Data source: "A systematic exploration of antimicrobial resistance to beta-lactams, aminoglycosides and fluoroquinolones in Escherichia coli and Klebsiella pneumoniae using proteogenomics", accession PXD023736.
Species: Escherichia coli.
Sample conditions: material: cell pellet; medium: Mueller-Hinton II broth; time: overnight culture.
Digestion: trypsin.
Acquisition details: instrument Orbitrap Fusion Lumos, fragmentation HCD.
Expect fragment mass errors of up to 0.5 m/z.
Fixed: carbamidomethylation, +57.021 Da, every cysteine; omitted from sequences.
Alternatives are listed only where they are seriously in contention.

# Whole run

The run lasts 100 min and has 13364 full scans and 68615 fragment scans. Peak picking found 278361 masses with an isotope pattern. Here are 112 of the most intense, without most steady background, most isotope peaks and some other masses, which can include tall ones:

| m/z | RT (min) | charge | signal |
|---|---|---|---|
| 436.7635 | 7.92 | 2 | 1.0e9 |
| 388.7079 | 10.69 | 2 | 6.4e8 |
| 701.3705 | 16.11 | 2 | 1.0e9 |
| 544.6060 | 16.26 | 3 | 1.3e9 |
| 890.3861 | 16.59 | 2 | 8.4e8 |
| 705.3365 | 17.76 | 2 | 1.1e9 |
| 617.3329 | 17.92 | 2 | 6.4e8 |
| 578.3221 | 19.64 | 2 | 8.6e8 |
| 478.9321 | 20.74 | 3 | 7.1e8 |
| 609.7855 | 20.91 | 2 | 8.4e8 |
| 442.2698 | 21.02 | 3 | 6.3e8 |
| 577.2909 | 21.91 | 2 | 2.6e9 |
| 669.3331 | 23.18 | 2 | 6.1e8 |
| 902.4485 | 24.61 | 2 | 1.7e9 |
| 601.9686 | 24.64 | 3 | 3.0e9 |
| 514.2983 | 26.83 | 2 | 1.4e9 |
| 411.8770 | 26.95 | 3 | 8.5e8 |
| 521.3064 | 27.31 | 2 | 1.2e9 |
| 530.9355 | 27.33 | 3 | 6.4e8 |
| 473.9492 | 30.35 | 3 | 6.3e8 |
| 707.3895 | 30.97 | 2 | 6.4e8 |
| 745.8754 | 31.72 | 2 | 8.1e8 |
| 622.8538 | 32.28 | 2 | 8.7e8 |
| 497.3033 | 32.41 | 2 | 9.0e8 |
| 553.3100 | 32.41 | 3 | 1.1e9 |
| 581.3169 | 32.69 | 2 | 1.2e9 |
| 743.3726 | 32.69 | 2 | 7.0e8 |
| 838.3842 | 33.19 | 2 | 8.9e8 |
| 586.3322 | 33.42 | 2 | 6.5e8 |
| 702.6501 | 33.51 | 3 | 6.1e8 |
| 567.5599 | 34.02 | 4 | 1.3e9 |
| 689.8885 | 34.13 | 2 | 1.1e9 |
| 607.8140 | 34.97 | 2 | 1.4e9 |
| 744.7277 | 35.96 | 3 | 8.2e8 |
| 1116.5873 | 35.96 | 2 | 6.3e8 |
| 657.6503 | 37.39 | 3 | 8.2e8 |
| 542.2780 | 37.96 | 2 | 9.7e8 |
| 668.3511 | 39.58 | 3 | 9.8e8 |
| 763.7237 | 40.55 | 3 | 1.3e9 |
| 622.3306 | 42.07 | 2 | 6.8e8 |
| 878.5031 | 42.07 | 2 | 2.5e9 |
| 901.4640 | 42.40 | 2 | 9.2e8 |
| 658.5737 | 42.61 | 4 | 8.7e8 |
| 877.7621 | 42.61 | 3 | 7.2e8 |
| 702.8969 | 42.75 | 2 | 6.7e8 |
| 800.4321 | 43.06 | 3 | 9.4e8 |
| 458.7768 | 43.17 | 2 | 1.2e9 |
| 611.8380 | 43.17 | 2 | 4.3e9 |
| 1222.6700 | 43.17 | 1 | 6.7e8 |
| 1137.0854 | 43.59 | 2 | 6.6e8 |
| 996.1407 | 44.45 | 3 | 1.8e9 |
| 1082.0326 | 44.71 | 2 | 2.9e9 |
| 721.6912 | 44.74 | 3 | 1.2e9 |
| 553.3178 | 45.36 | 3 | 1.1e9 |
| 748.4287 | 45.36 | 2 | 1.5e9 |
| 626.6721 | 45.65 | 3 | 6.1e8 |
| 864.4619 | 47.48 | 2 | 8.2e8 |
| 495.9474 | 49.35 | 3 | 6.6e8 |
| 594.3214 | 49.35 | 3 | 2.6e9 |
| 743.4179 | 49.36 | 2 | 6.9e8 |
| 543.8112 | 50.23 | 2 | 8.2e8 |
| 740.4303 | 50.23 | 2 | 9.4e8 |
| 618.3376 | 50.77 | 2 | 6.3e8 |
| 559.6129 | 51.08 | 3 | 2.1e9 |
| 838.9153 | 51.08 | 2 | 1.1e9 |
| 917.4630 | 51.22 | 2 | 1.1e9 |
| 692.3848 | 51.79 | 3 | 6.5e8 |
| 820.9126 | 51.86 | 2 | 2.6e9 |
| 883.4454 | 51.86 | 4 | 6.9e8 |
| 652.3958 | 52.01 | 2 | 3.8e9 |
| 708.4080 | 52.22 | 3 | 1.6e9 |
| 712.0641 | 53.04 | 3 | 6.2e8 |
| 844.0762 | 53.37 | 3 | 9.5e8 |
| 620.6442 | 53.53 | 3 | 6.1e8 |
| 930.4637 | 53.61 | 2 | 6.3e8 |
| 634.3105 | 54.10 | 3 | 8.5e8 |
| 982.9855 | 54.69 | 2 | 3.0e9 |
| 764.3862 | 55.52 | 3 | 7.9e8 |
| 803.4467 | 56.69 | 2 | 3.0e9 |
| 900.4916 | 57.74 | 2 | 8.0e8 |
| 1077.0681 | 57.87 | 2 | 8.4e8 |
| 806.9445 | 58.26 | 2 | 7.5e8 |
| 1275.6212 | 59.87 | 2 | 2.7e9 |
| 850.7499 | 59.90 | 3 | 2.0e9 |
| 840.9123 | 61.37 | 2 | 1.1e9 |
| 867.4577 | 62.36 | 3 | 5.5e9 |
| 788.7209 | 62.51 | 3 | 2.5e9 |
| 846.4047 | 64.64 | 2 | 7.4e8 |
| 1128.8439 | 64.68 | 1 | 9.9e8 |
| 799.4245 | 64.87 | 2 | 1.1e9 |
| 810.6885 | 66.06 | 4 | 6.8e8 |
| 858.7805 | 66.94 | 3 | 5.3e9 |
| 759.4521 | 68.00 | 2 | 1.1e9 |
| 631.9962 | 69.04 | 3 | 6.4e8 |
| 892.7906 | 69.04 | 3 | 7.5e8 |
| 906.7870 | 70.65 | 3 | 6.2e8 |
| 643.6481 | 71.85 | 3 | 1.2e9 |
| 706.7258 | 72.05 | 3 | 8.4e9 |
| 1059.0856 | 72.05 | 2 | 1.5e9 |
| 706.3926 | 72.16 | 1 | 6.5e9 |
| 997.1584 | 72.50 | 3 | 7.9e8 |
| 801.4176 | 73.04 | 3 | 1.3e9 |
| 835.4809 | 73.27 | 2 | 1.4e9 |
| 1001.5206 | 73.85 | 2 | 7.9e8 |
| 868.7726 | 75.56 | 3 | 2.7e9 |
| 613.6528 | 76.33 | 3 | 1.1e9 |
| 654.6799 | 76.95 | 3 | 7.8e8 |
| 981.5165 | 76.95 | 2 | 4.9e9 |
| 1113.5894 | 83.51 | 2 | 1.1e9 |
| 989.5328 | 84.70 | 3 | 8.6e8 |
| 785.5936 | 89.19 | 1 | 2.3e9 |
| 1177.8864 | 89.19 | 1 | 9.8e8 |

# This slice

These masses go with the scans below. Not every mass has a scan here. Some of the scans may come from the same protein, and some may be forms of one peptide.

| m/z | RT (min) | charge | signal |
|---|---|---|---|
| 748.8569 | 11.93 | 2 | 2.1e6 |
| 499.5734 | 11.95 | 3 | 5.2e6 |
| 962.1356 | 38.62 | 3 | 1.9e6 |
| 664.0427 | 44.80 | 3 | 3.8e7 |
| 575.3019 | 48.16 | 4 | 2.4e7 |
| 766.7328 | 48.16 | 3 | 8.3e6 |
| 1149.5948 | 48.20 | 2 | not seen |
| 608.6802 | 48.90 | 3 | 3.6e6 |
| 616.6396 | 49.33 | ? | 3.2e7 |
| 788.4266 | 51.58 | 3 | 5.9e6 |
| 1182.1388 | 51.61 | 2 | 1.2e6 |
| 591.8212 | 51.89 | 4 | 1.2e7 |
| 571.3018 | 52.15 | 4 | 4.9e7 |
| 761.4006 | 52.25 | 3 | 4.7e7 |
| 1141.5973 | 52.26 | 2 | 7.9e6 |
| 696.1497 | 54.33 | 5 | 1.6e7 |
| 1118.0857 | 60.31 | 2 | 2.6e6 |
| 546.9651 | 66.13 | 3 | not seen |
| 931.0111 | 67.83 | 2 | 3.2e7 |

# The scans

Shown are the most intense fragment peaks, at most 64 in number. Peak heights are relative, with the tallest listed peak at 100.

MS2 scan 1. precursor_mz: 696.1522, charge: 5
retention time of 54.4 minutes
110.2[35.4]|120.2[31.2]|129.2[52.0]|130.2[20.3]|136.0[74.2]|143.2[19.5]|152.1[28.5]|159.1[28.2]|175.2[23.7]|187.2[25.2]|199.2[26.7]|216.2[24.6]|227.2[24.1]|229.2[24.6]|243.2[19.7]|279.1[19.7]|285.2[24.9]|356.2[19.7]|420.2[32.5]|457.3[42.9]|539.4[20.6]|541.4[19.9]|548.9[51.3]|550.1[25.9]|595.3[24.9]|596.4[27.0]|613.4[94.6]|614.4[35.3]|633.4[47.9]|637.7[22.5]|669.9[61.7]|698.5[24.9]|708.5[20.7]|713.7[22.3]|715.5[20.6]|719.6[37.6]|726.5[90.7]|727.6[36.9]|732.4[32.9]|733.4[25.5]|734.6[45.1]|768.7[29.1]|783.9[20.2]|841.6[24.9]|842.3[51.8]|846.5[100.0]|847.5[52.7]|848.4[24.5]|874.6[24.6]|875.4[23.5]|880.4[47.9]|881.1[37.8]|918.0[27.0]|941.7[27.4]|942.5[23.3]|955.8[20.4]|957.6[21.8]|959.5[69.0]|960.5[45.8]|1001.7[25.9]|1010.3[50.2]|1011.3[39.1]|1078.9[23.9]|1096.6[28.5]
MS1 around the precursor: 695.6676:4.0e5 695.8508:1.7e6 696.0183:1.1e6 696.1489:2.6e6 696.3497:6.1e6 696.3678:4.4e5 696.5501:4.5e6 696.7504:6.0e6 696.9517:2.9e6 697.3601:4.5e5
Call: KTNLVGLLDGYFHHEADVEGGQHLNVNVMNR, almost certain, 99%
Matched peaks:
- y1, 175.2
- y3, 420.2
- y5, 633.4
- y6, 732.4
- y7, 846.5
- y8, 959.5
- y9, 1096.6
- y9^2, 548.9
- y12^2, 669.9
- y13^2, 734.6
- y14^2, 783.9
- y15^2, 841.6
- y17^2, 941.7
- y18^2, 1010.3
- y19^2, 1078.9
- y19^3, 719.6
- y20^3, 768.7
- y23^3, 880.4
- y24^3, 918.0
- b4, 457.3
- b4^2, 229.2
- b6, 613.4
- b7, 726.5
- b17^3, 637.7
- b5-NH3, 539.4
- b6-H2O, 595.3
- b6-NH3, 596.4
- b7-H2O, 708.5
- a7, 698.5
- y25^3 or b17^2, 955.8
- H immonium, 110.2
- F immonium, 120.2
- Y immonium, 136.0
- b6+i, 614.4
- b7+i, 727.6
- y7+i, 847.5
- y8+i, 960.5

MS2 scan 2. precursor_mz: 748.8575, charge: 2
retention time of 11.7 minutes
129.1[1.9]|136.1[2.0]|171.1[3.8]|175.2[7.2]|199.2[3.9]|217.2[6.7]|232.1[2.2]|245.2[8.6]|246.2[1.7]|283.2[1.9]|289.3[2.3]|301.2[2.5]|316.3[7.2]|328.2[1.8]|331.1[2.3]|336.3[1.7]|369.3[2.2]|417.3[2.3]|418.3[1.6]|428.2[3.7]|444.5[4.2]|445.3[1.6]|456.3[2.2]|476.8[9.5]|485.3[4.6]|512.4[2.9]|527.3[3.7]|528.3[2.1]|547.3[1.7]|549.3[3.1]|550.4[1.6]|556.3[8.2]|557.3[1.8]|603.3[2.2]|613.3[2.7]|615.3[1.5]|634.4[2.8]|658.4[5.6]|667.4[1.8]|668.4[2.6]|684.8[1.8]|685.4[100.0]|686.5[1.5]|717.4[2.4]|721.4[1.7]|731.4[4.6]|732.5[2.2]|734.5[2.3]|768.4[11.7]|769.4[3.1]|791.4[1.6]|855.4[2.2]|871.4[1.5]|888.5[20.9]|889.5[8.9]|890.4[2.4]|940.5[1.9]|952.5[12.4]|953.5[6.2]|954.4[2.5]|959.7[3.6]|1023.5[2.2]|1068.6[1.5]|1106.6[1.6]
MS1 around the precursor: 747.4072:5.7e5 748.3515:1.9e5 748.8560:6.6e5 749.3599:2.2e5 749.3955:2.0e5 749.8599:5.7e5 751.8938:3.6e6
Call: AGTPFAPGANPM(ox)HGR, highly likely, 90%
Matched peaks:
- y1, 175.2
- y2, 232.1
- y3, 369.3
- y5, 613.3
- y8, 855.4
- y8^2, 428.2
- y9, 952.5
- y9^2, 476.8
- y10, 1023.5
- y10^2, 512.4
- y12^2, 634.4
- b5-H2O, 456.3
- b6-H2O, 527.3

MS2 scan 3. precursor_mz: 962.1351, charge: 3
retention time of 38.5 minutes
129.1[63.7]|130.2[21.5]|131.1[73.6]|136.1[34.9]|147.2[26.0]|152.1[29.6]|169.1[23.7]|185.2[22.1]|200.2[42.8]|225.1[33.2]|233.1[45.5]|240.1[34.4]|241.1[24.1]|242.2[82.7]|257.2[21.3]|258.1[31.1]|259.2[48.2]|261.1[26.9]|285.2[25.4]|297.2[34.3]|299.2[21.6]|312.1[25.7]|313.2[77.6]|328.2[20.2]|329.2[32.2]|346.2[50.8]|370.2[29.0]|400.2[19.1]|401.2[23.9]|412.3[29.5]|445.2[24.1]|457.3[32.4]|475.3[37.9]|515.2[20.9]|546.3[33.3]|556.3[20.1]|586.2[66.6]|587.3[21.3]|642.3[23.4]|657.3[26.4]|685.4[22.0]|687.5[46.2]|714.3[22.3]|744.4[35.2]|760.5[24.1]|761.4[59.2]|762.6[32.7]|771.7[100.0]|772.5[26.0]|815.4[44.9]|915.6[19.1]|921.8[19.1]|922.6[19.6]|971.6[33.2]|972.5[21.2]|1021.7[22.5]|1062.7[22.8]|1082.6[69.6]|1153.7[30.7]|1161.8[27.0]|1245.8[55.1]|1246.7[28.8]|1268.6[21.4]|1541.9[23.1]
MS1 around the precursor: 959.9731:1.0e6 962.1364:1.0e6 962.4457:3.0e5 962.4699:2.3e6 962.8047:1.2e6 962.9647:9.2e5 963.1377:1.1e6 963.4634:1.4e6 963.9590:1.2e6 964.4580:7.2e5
Call: LQQECNAVVWDPAKGAENISQAEQAK, highly likely, 90%
Matched peaks:
- y1, 147.2
- y3, 346.2
- y4, 475.3
- y5, 546.3
- y7, 761.4
- y12, 1245.8
- y13^2, 687.5
- y15, 1541.9
- y15^2, 771.7
- y18^2, 971.6
- b2, 242.2
- b3, 370.2
- b19^2, 1062.7
- y1-H2O, 129.1
- y2-H2O, 200.2
- y3-H2O, 328.2
- y3-NH3, 329.2
- y6-NH3, 657.3
- b2-NH3, 225.1
- b5-NH3, 642.3
- a8, 915.6
- y7+i, 762.6
- y12+i, 1246.7

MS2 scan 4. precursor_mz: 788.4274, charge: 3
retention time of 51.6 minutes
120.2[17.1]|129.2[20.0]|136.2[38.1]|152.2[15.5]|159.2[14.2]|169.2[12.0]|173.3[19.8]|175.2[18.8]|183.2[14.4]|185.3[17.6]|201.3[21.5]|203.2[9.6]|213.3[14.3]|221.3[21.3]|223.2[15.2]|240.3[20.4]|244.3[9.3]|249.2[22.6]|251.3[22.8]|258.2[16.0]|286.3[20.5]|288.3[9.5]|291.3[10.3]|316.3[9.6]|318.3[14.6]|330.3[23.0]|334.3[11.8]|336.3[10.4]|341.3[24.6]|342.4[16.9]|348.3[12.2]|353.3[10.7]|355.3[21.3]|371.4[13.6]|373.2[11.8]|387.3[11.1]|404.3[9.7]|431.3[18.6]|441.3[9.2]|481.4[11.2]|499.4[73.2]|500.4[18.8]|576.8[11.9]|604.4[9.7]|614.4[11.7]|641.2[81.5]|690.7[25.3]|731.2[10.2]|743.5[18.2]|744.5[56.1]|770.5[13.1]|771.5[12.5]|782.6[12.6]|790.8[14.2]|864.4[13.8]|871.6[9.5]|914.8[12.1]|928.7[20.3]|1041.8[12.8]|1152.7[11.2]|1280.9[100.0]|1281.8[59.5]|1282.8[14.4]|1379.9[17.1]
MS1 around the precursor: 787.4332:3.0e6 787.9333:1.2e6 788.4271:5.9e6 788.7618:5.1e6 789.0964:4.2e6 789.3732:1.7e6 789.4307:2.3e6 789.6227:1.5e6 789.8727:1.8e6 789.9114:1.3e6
Call: DGISYTFSIVPAALGKEDPVRK, almost certain, 99%
Matched peaks:
- y2^2, 152.2
- y4, 499.4
- y5, 614.4
- y6, 743.5
- y7, 871.6
- y8, 928.7
- y9, 1041.8
- y12, 1280.9
- y12^2, 641.2
- y13, 1379.9
- y13^2, 690.7
- y15^2, 790.8
- y16^2, 864.4
- y16^3, 576.8
- y17^2, 914.8
- b2, 173.3
- b3, 286.3
- b4, 373.2
- y1-H2O, 129.2
- y4-H2O, 481.4
- b4-H2O, 355.3
- a3, 258.2
- y21-H2O^3 or y21-NH3^3, 744.5
- F immonium, 120.2
- Y immonium, 136.2
- y4+i, 500.4
- y12+i, 1281.8

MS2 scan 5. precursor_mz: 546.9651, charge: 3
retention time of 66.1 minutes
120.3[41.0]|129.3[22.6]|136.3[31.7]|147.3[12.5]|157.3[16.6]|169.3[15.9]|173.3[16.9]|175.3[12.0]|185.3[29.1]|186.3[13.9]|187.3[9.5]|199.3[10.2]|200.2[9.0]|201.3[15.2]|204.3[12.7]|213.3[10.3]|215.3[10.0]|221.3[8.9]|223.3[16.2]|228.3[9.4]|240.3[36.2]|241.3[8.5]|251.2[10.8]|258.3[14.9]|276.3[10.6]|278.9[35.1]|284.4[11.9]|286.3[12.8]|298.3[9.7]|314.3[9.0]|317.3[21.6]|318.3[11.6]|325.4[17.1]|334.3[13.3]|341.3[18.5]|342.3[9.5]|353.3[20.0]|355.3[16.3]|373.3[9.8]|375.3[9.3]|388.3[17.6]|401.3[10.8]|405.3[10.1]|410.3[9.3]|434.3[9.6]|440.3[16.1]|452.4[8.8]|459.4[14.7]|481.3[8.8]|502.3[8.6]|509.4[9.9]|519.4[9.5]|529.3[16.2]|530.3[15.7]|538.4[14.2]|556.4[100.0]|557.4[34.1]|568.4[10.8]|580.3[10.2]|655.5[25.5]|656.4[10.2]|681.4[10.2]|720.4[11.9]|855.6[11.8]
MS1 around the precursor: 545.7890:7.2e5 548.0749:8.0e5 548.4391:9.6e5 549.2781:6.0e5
Against scan 4, the neutral mass is about 724.39 Da lighter. Recurring here: that scan's b3 and b4. Shifted by that mass, divided by the ion's charge: that scan's y7 to 147.3 (y1 here), y8 to 204.3 (y2 here), y9 to 317.3 (y3 here), y12 to 556.4 (y6 here), y12^2 to 278.9 (y6^2 here).
Call: DGISYTFSIVPAALGK, almost certain, 99%
Matched peaks:
- y1, 147.3
- y2, 204.3
- y3, 317.3
- y4, 388.3
- y5, 459.4
- y6, 556.4
- y6^2, 278.9
- y7, 655.5
- y9, 855.6
- b3, 286.3
- b4, 373.3
- y6-H2O, 538.4
- b4-H2O, 355.3
- a3, 258.3
- F immonium, 120.3
- Y immonium, 136.3
- y6+i, 557.4
- y7+i, 656.4

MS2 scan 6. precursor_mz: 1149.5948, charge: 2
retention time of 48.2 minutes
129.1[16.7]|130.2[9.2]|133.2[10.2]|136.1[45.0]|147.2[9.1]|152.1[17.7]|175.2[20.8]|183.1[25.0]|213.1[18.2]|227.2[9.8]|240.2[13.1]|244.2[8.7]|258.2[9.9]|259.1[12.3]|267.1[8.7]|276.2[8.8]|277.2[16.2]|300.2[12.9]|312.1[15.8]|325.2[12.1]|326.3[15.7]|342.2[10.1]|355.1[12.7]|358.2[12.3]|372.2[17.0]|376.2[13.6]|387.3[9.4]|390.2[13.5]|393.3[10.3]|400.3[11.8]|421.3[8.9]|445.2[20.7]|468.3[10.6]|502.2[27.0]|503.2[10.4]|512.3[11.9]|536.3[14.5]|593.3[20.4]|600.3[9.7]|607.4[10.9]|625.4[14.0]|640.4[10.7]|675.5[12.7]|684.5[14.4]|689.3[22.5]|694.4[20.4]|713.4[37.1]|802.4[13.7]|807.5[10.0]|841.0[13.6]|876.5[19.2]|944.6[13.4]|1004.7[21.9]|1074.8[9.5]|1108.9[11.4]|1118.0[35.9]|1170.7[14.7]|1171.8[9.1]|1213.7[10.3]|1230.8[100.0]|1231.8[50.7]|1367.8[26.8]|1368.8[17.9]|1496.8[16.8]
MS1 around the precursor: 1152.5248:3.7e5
Call: EM(ox)LLDAIEHPEKYPNLTIR, almost certain, 99%
Matched peaks:
- y1, 175.2
- y4, 502.2
- y6, 713.4
- y7, 876.5
- y8, 1004.7
- y10, 1230.8
- y11, 1367.8
- y11^2, 684.5
- y12, 1496.8
- y14^2, 841.0
- b2, 277.2
- b3, 390.2
- b6, 689.3
- b7, 802.4
- y10-NH3, 1213.7
- b2-H2O, 259.1
- b5-H2O, 600.3
- b3-H2O or y3-NH3, 372.2
- Y immonium, 136.1
- y10+i, 1231.8
- y11+i, 1368.8

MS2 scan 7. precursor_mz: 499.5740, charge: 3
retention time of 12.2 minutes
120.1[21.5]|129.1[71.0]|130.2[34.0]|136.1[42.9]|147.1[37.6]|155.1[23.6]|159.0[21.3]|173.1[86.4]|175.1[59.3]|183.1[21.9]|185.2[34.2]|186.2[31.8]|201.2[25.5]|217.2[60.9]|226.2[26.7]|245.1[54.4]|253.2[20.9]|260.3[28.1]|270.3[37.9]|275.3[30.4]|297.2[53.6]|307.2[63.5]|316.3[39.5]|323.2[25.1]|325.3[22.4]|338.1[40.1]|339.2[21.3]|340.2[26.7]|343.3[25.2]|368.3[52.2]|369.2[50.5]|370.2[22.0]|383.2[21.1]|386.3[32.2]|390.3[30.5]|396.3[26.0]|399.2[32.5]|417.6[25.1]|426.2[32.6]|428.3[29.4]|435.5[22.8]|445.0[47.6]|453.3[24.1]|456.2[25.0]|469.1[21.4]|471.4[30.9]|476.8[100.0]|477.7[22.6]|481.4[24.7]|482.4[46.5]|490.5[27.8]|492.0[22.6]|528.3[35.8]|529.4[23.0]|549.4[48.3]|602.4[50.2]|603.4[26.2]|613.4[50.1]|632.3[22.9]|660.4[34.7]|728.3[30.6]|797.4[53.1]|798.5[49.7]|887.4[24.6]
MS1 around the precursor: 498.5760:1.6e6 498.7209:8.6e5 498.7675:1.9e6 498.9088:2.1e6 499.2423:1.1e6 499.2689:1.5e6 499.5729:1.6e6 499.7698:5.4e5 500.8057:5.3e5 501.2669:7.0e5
The same neutral mass as scan 2, at another charge. The peaks in common include scan 2's y1, y3, y5, y8^2 and y9^2.
Call: AGTPFAPGANPM(ox)HGR, almost certain, 99%
Matched peaks:
- y1, 175.1
- y3, 369.2
- y5, 613.4
- y8^2, 428.3
- y9^2, 476.8
- b2, 129.1
- b5-H2O, 456.2
- b11-H2O^2, 482.4
- F immonium, 120.1

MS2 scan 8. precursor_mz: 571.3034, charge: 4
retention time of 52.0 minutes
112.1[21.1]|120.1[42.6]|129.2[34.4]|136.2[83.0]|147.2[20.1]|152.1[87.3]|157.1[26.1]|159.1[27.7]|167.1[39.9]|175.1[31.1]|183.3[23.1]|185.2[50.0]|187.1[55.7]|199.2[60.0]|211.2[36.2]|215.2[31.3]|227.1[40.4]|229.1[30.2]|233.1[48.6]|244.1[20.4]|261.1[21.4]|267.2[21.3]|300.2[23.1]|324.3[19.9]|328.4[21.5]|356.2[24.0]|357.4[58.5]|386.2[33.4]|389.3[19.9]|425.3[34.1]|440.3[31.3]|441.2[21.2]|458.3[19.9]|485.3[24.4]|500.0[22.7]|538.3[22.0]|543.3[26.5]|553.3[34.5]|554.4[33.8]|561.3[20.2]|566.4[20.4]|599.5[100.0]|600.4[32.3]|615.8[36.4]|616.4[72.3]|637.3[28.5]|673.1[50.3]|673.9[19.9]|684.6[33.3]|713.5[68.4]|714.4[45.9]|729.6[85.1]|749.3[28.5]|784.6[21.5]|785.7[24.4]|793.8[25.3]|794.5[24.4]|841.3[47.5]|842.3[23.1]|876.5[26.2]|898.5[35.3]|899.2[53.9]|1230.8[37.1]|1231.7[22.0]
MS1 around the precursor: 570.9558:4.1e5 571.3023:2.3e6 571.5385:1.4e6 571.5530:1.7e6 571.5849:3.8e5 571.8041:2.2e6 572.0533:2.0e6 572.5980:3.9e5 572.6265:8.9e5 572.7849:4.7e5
Relative to scan 6, the neutral mass is about 15.99 Da lighter. Shared peaks include that scan's y1, y6, y7, y10, y11^2 and y14^2. Shifted by that mass: that scan's b2 to 261.1.
Call: EMLLDAIEHPEKYPNLTIR, almost certain, 99%
Matched peaks:
- y1, 175.1
- y3, 389.3
- y5, 616.4
- y6, 713.5
- y6^2, 357.4
- y7, 876.5
- y10, 1230.8
- y10^2, 615.8
- y11^2, 684.6
- y12^2, 749.3
- y12^3, 500.0
- y14^2, 841.3
- y14^3, 561.3
- y15^2, 898.5
- y15^3, 599.5
- y16^3, 637.3
- b2, 261.1
- b8^2, 458.3
- b13^2, 785.7
- y1-H2O, 157.1
- y4-NH3, 485.3
- b3-H2O, 356.2
- b10-H2O^2, 566.4
- a2, 233.1
- Y immonium, 136.2
- y10+i, 1231.7

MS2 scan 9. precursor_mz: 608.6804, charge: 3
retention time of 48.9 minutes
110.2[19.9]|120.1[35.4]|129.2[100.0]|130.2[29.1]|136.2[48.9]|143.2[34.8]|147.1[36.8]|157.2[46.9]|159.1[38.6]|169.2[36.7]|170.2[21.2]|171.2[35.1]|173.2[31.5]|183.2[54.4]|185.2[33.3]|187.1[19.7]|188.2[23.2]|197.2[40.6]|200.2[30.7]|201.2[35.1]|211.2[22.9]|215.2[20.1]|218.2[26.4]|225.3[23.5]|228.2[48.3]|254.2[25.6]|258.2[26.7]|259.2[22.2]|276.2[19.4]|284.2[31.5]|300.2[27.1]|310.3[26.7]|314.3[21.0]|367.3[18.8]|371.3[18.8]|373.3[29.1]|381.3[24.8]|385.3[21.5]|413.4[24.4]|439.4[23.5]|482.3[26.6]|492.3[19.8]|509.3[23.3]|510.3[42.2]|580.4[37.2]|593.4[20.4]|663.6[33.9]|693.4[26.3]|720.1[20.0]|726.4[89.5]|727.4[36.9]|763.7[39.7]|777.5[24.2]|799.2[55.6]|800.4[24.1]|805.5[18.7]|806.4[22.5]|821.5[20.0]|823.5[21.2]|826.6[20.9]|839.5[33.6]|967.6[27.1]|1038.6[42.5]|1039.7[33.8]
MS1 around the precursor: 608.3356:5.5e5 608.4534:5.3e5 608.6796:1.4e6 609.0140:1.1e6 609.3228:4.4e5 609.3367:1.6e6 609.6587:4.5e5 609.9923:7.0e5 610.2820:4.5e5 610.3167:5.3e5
Call: GAVASLTSVAKLPFTYAK, almost certain, 99%
Matched peaks:
- y1, 147.1
- y2, 218.2
- y3, 381.3
- y4, 482.3
- y6, 726.4
- y7, 839.5
- y8, 967.6
- y9, 1038.6
- y12^2, 663.6
- y13^2, 720.1
- y14^2, 763.7
- y15^2, 799.2
- b3, 228.2
- y7-H2O, 821.5
- b2 or y1-H2O, 129.2
- a3 or y2-H2O, 200.2
- F immonium, 120.1
- Y immonium, 136.2
- y6+i, 727.4
- y9+i, 1039.7

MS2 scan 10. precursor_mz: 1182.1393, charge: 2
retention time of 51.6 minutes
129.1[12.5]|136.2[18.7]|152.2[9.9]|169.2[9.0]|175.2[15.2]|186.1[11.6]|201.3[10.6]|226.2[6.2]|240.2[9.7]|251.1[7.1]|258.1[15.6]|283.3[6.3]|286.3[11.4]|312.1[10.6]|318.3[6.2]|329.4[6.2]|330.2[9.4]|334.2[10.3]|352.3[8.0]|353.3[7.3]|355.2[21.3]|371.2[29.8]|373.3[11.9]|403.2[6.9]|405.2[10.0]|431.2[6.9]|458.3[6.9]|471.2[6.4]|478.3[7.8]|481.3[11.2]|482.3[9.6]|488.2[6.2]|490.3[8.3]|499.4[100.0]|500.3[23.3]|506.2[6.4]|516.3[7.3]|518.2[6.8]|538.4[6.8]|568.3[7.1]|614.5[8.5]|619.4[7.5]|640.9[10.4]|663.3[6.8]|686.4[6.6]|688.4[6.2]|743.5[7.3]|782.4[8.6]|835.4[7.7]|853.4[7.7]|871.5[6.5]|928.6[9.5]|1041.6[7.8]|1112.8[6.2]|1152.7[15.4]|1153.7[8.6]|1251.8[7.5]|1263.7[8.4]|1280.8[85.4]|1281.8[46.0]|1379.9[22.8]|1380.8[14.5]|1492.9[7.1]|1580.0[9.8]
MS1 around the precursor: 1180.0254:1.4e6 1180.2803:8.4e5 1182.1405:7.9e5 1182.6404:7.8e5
The same neutral mass as scan 4, at another charge and at about the same time. The peaks in common include that scan's y4, y5, y6, y8, y9, y12, y12^2 and y13.
Call: DGISYTFSIVPAALGKEDPVRK, almost certain, 99%
Matched peaks:
- y4, 499.4
- y5, 614.5
- y6, 743.5
- y8, 928.6
- y9, 1041.6
- y10, 1112.8
- y12, 1280.8
- y12^2, 640.9
- y13, 1379.9
- y15, 1580.0
- b4, 373.3
- b12, 1251.8
- y1-H2O, 129.1
- y4-H2O, 481.3
- y12-NH3, 1263.7
- b4-H2O, 355.2
- b5-H2O, 518.2
- b6-H2O, 619.4
- b8-H2O, 853.4
- a3, 258.1
- a11, 1152.7
- b3 or y2-NH3, 286.3
- Y immonium, 136.2
- y4+i, 500.3
- y12+i, 1281.8
- y13+i, 1380.8

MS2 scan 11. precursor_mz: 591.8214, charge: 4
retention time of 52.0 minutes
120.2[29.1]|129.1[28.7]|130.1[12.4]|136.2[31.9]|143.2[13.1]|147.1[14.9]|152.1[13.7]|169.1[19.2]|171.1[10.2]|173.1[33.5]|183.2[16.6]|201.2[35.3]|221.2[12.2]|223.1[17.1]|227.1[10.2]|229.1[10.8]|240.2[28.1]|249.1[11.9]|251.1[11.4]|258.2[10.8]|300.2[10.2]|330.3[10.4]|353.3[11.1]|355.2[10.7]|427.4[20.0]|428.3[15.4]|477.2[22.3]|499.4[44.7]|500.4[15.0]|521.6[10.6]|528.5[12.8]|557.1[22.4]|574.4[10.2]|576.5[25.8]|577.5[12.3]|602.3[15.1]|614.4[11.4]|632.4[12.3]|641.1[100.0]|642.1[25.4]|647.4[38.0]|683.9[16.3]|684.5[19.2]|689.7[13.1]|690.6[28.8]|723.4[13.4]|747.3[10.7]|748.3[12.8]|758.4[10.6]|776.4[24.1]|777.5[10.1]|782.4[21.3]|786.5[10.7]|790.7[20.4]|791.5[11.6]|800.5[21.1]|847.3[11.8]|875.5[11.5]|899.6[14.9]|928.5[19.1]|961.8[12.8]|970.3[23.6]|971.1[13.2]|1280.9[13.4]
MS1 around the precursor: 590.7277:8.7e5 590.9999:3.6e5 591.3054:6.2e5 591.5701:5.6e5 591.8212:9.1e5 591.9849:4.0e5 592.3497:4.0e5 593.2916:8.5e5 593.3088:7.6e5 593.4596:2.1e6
Call: DGISYTFSIVPAALGKEDPVRK at M+1, almost certain, 99%
Matched peaks:
- y1, 147.1
- y2^2, 152.1
- y4, 499.4
- y5, 614.4
- y8, 928.5
- y10^2, 557.1
- y12, 1280.9
- y12^2, 641.1
- y13^2, 690.6
- y15^2, 790.7
- y16^3, 576.5
- b2, 173.1
- b17^2, 875.5
- y1-H2O, 129.1
- b4-H2O, 355.2
- a3, 258.2
- y14^2 or b15^2, 747.3
- F immonium, 120.2
- Y immonium, 136.2
- y4+i, 500.4

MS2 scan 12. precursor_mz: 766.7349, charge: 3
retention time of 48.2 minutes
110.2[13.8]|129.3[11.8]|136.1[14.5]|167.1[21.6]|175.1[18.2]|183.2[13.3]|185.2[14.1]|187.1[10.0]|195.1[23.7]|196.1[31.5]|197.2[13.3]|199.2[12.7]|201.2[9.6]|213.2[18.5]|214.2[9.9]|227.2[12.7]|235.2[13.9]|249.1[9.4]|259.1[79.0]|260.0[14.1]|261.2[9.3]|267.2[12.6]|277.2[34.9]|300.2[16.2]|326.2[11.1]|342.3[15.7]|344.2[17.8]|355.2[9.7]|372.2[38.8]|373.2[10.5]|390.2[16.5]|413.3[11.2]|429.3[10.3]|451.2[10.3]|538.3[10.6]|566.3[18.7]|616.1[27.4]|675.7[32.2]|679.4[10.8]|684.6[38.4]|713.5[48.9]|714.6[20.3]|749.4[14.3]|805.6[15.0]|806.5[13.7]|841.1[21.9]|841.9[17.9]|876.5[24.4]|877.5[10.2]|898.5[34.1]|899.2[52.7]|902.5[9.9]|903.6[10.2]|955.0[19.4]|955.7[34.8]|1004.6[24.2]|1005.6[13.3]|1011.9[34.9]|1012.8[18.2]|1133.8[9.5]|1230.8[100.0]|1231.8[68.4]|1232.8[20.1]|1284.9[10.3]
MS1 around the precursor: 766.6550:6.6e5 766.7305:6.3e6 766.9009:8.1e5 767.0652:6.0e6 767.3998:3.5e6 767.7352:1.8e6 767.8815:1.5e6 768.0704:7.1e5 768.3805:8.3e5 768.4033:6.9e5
Same neutral mass as scan 6, in a different charge state and at about the same time. Shared peaks include that scan's b3, y1, y6, y7, y8, y10, y11^2 and y14^2.
Call: EM(ox)LLDAIEHPEKYPNLTIR, almost certain, 99%
Matched peaks:
- y1, 175.1
- y3^2, 195.1
- y6, 713.5
- y7, 876.5
- y8, 1004.6
- y9, 1133.8
- y10, 1230.8
- y10^2, 616.1
- y11^2, 684.6
- y13^2, 805.6
- y14^2, 841.1
- y15^2, 898.5
- y16^2, 955.0
- y17^2, 1011.9
- b2, 277.2
- b3, 390.2
- b15^2, 899.2
- b16^2, 955.7
- b2-H2O, 259.1
- a2, 249.1
- b3-H2O or y3-NH3, 372.2
- H immonium, 110.2
- Y immonium, 136.1
- y6+i, 714.6
- y7+i, 877.5
- y8+i, 1005.6
- y10+i, 1231.8

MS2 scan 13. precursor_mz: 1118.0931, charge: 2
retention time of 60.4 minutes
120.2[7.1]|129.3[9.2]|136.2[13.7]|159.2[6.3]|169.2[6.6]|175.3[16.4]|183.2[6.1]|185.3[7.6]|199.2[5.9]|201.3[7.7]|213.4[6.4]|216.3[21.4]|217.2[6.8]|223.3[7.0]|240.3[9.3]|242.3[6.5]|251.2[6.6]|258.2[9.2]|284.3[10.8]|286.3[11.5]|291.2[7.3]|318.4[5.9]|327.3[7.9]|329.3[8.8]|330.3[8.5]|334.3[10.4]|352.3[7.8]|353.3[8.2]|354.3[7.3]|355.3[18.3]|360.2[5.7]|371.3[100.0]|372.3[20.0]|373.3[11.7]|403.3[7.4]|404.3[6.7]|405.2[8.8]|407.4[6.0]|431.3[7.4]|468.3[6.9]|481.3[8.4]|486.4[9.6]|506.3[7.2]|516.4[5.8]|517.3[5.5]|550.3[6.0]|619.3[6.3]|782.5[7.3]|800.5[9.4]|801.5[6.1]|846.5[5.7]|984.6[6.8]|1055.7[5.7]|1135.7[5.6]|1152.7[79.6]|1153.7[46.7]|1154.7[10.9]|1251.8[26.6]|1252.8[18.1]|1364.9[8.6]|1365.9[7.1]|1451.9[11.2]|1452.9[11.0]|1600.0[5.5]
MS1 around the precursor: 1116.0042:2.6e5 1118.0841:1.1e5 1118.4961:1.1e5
Compared with scan 4, this peptide measures about 128.09 Da lighter. Shared peaks include that scan's b3 and b4. Shifted by that mass: scan 4's y4 to 371.3 (y3 here), y5 to 486.4 (y4 here), y8 to 800.5 (y7 here), y12 to 1152.7 (y11 here), y13 to 1251.8 (y12 here).
Call: DGISYTFSIVPAALGKEDPVR, highly likely, 90%
Matched peaks:
- y1, 175.3
- y3, 371.3
- y4, 486.4
- y7, 800.5
- y11, 1152.7
- y12, 1251.8
- y13, 1364.9
- y14, 1451.9
- b3, 286.3
- b4, 373.3
- y3-H2O, 353.3
- y4-H2O, 468.3
- y7-H2O, 782.5
- y11-NH3, 1135.7
- b4-H2O, 355.3
- b6-H2O, 619.3
- a3, 258.2
- F immonium, 120.2
- Y immonium, 136.2
- y3+i, 372.3
- y7+i, 801.5
- y11+i, 1153.7
- y12+i, 1252.8
- y13+i, 1365.9
- y14+i, 1452.9

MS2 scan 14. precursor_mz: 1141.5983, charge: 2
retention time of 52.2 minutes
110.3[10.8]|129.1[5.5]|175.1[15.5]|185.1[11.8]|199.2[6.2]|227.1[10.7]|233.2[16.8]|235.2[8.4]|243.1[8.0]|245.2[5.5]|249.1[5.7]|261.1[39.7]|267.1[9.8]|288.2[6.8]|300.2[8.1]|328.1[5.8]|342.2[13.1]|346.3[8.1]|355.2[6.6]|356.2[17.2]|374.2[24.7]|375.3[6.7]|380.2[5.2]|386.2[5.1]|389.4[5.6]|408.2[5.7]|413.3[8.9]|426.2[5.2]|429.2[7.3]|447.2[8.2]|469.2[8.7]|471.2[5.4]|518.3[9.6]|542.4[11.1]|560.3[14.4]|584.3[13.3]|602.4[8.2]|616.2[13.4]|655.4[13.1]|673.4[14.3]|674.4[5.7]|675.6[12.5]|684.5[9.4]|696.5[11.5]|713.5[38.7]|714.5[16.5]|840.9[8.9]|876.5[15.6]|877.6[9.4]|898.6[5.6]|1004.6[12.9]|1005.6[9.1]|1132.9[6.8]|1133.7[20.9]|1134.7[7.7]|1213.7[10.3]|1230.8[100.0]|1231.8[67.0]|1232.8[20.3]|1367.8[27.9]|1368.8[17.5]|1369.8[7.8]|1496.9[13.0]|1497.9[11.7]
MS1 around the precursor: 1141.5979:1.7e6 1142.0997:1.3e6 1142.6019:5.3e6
The same neutral mass as scan 8, in a different charge state and at about the same time. Shared peaks include that scan's y1, y3, y6, y7, y10, y11^2, y14^2 and y15^2.
Call: EMLLDAIEHPEKYPNLTIR, almost certain, 99%
Matched peaks:
- y1, 175.1
- y2, 288.2
- y3, 389.4
- y6, 713.5
- y7, 876.5
- y8, 1004.6
- y9, 1133.7
- y10, 1230.8
- y11, 1367.8
- y11^2, 684.5
- y12, 1496.9
- y14^2, 840.9
- y15^2, 898.6
- b2, 261.1
- b3, 374.2
- b5, 602.4
- b6, 673.4
- y10-NH3, 1213.7
- y11-H2O^2, 675.6
- b2-H2O, 243.1
- b3-H2O, 356.2
- b4-H2O, 469.2
- b5-H2O, 584.3
- b6-H2O, 655.4
- a2, 233.2
- a3, 346.3
- y5 or y10^2, 616.2
- H immonium, 110.3
- b3+i, 375.3
- b6+i, 674.4
- y6+i, 714.5
- y7+i, 877.6
- y8+i, 1005.6
- y9+i, 1134.7
- y10+i, 1231.8
- y11+i, 1368.8
- y12+i, 1497.9

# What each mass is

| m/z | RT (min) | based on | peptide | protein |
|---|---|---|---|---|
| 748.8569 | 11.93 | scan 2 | AGTPFAPGANPM(ox)HGR | tdcE |
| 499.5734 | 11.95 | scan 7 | AGTPFAPGANPM(ox)HGR | tdcE |
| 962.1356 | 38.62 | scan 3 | LQQECNAVVWDPAKGAENISQAEQAK | ykgG |
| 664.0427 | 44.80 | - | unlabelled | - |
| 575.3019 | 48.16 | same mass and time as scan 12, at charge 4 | EM(ox)LLDAIEHPEKYPNLTIR | tdcE |
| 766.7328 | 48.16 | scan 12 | EM(ox)LLDAIEHPEKYPNLTIR | tdcE |
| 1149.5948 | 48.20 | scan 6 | EM(ox)LLDAIEHPEKYPNLTIR | tdcE |
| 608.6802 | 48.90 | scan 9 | GAVASLTSVAKLPFTYAK | tdcE |
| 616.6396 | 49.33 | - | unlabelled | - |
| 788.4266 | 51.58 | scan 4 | DGISYTFSIVPAALGKEDPVRK | tdcE |
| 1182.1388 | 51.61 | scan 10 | DGISYTFSIVPAALGKEDPVRK | tdcE |
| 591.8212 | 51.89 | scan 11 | DGISYTFSIVPAALGKEDPVRK at M+1 | tdcE |
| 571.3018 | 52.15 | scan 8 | EMLLDAIEHPEKYPNLTIR | tdcE |
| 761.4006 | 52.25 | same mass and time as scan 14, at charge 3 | EMLLDAIEHPEKYPNLTIR | tdcE |
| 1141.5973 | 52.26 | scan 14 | EMLLDAIEHPEKYPNLTIR | tdcE |
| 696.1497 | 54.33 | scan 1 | KTNLVGLLDGYFHHEADVEGGQHLNVNVMNR | tdcE |
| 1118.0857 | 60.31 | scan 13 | DGISYTFSIVPAALGKEDPVR | tdcE |
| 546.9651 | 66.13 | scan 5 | DGISYTFSIVPAALGK | tdcE |
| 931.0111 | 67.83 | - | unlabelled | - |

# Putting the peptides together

- Scans 1, 2, 4, 5, 6, 7, 8, 9, 10, 11, 12, 13 and 14: 7 peptides of PFL-like enzyme TdcE (tdcE, P42632). These scans cover residues 630-644 and 648-736 of its 764 residues.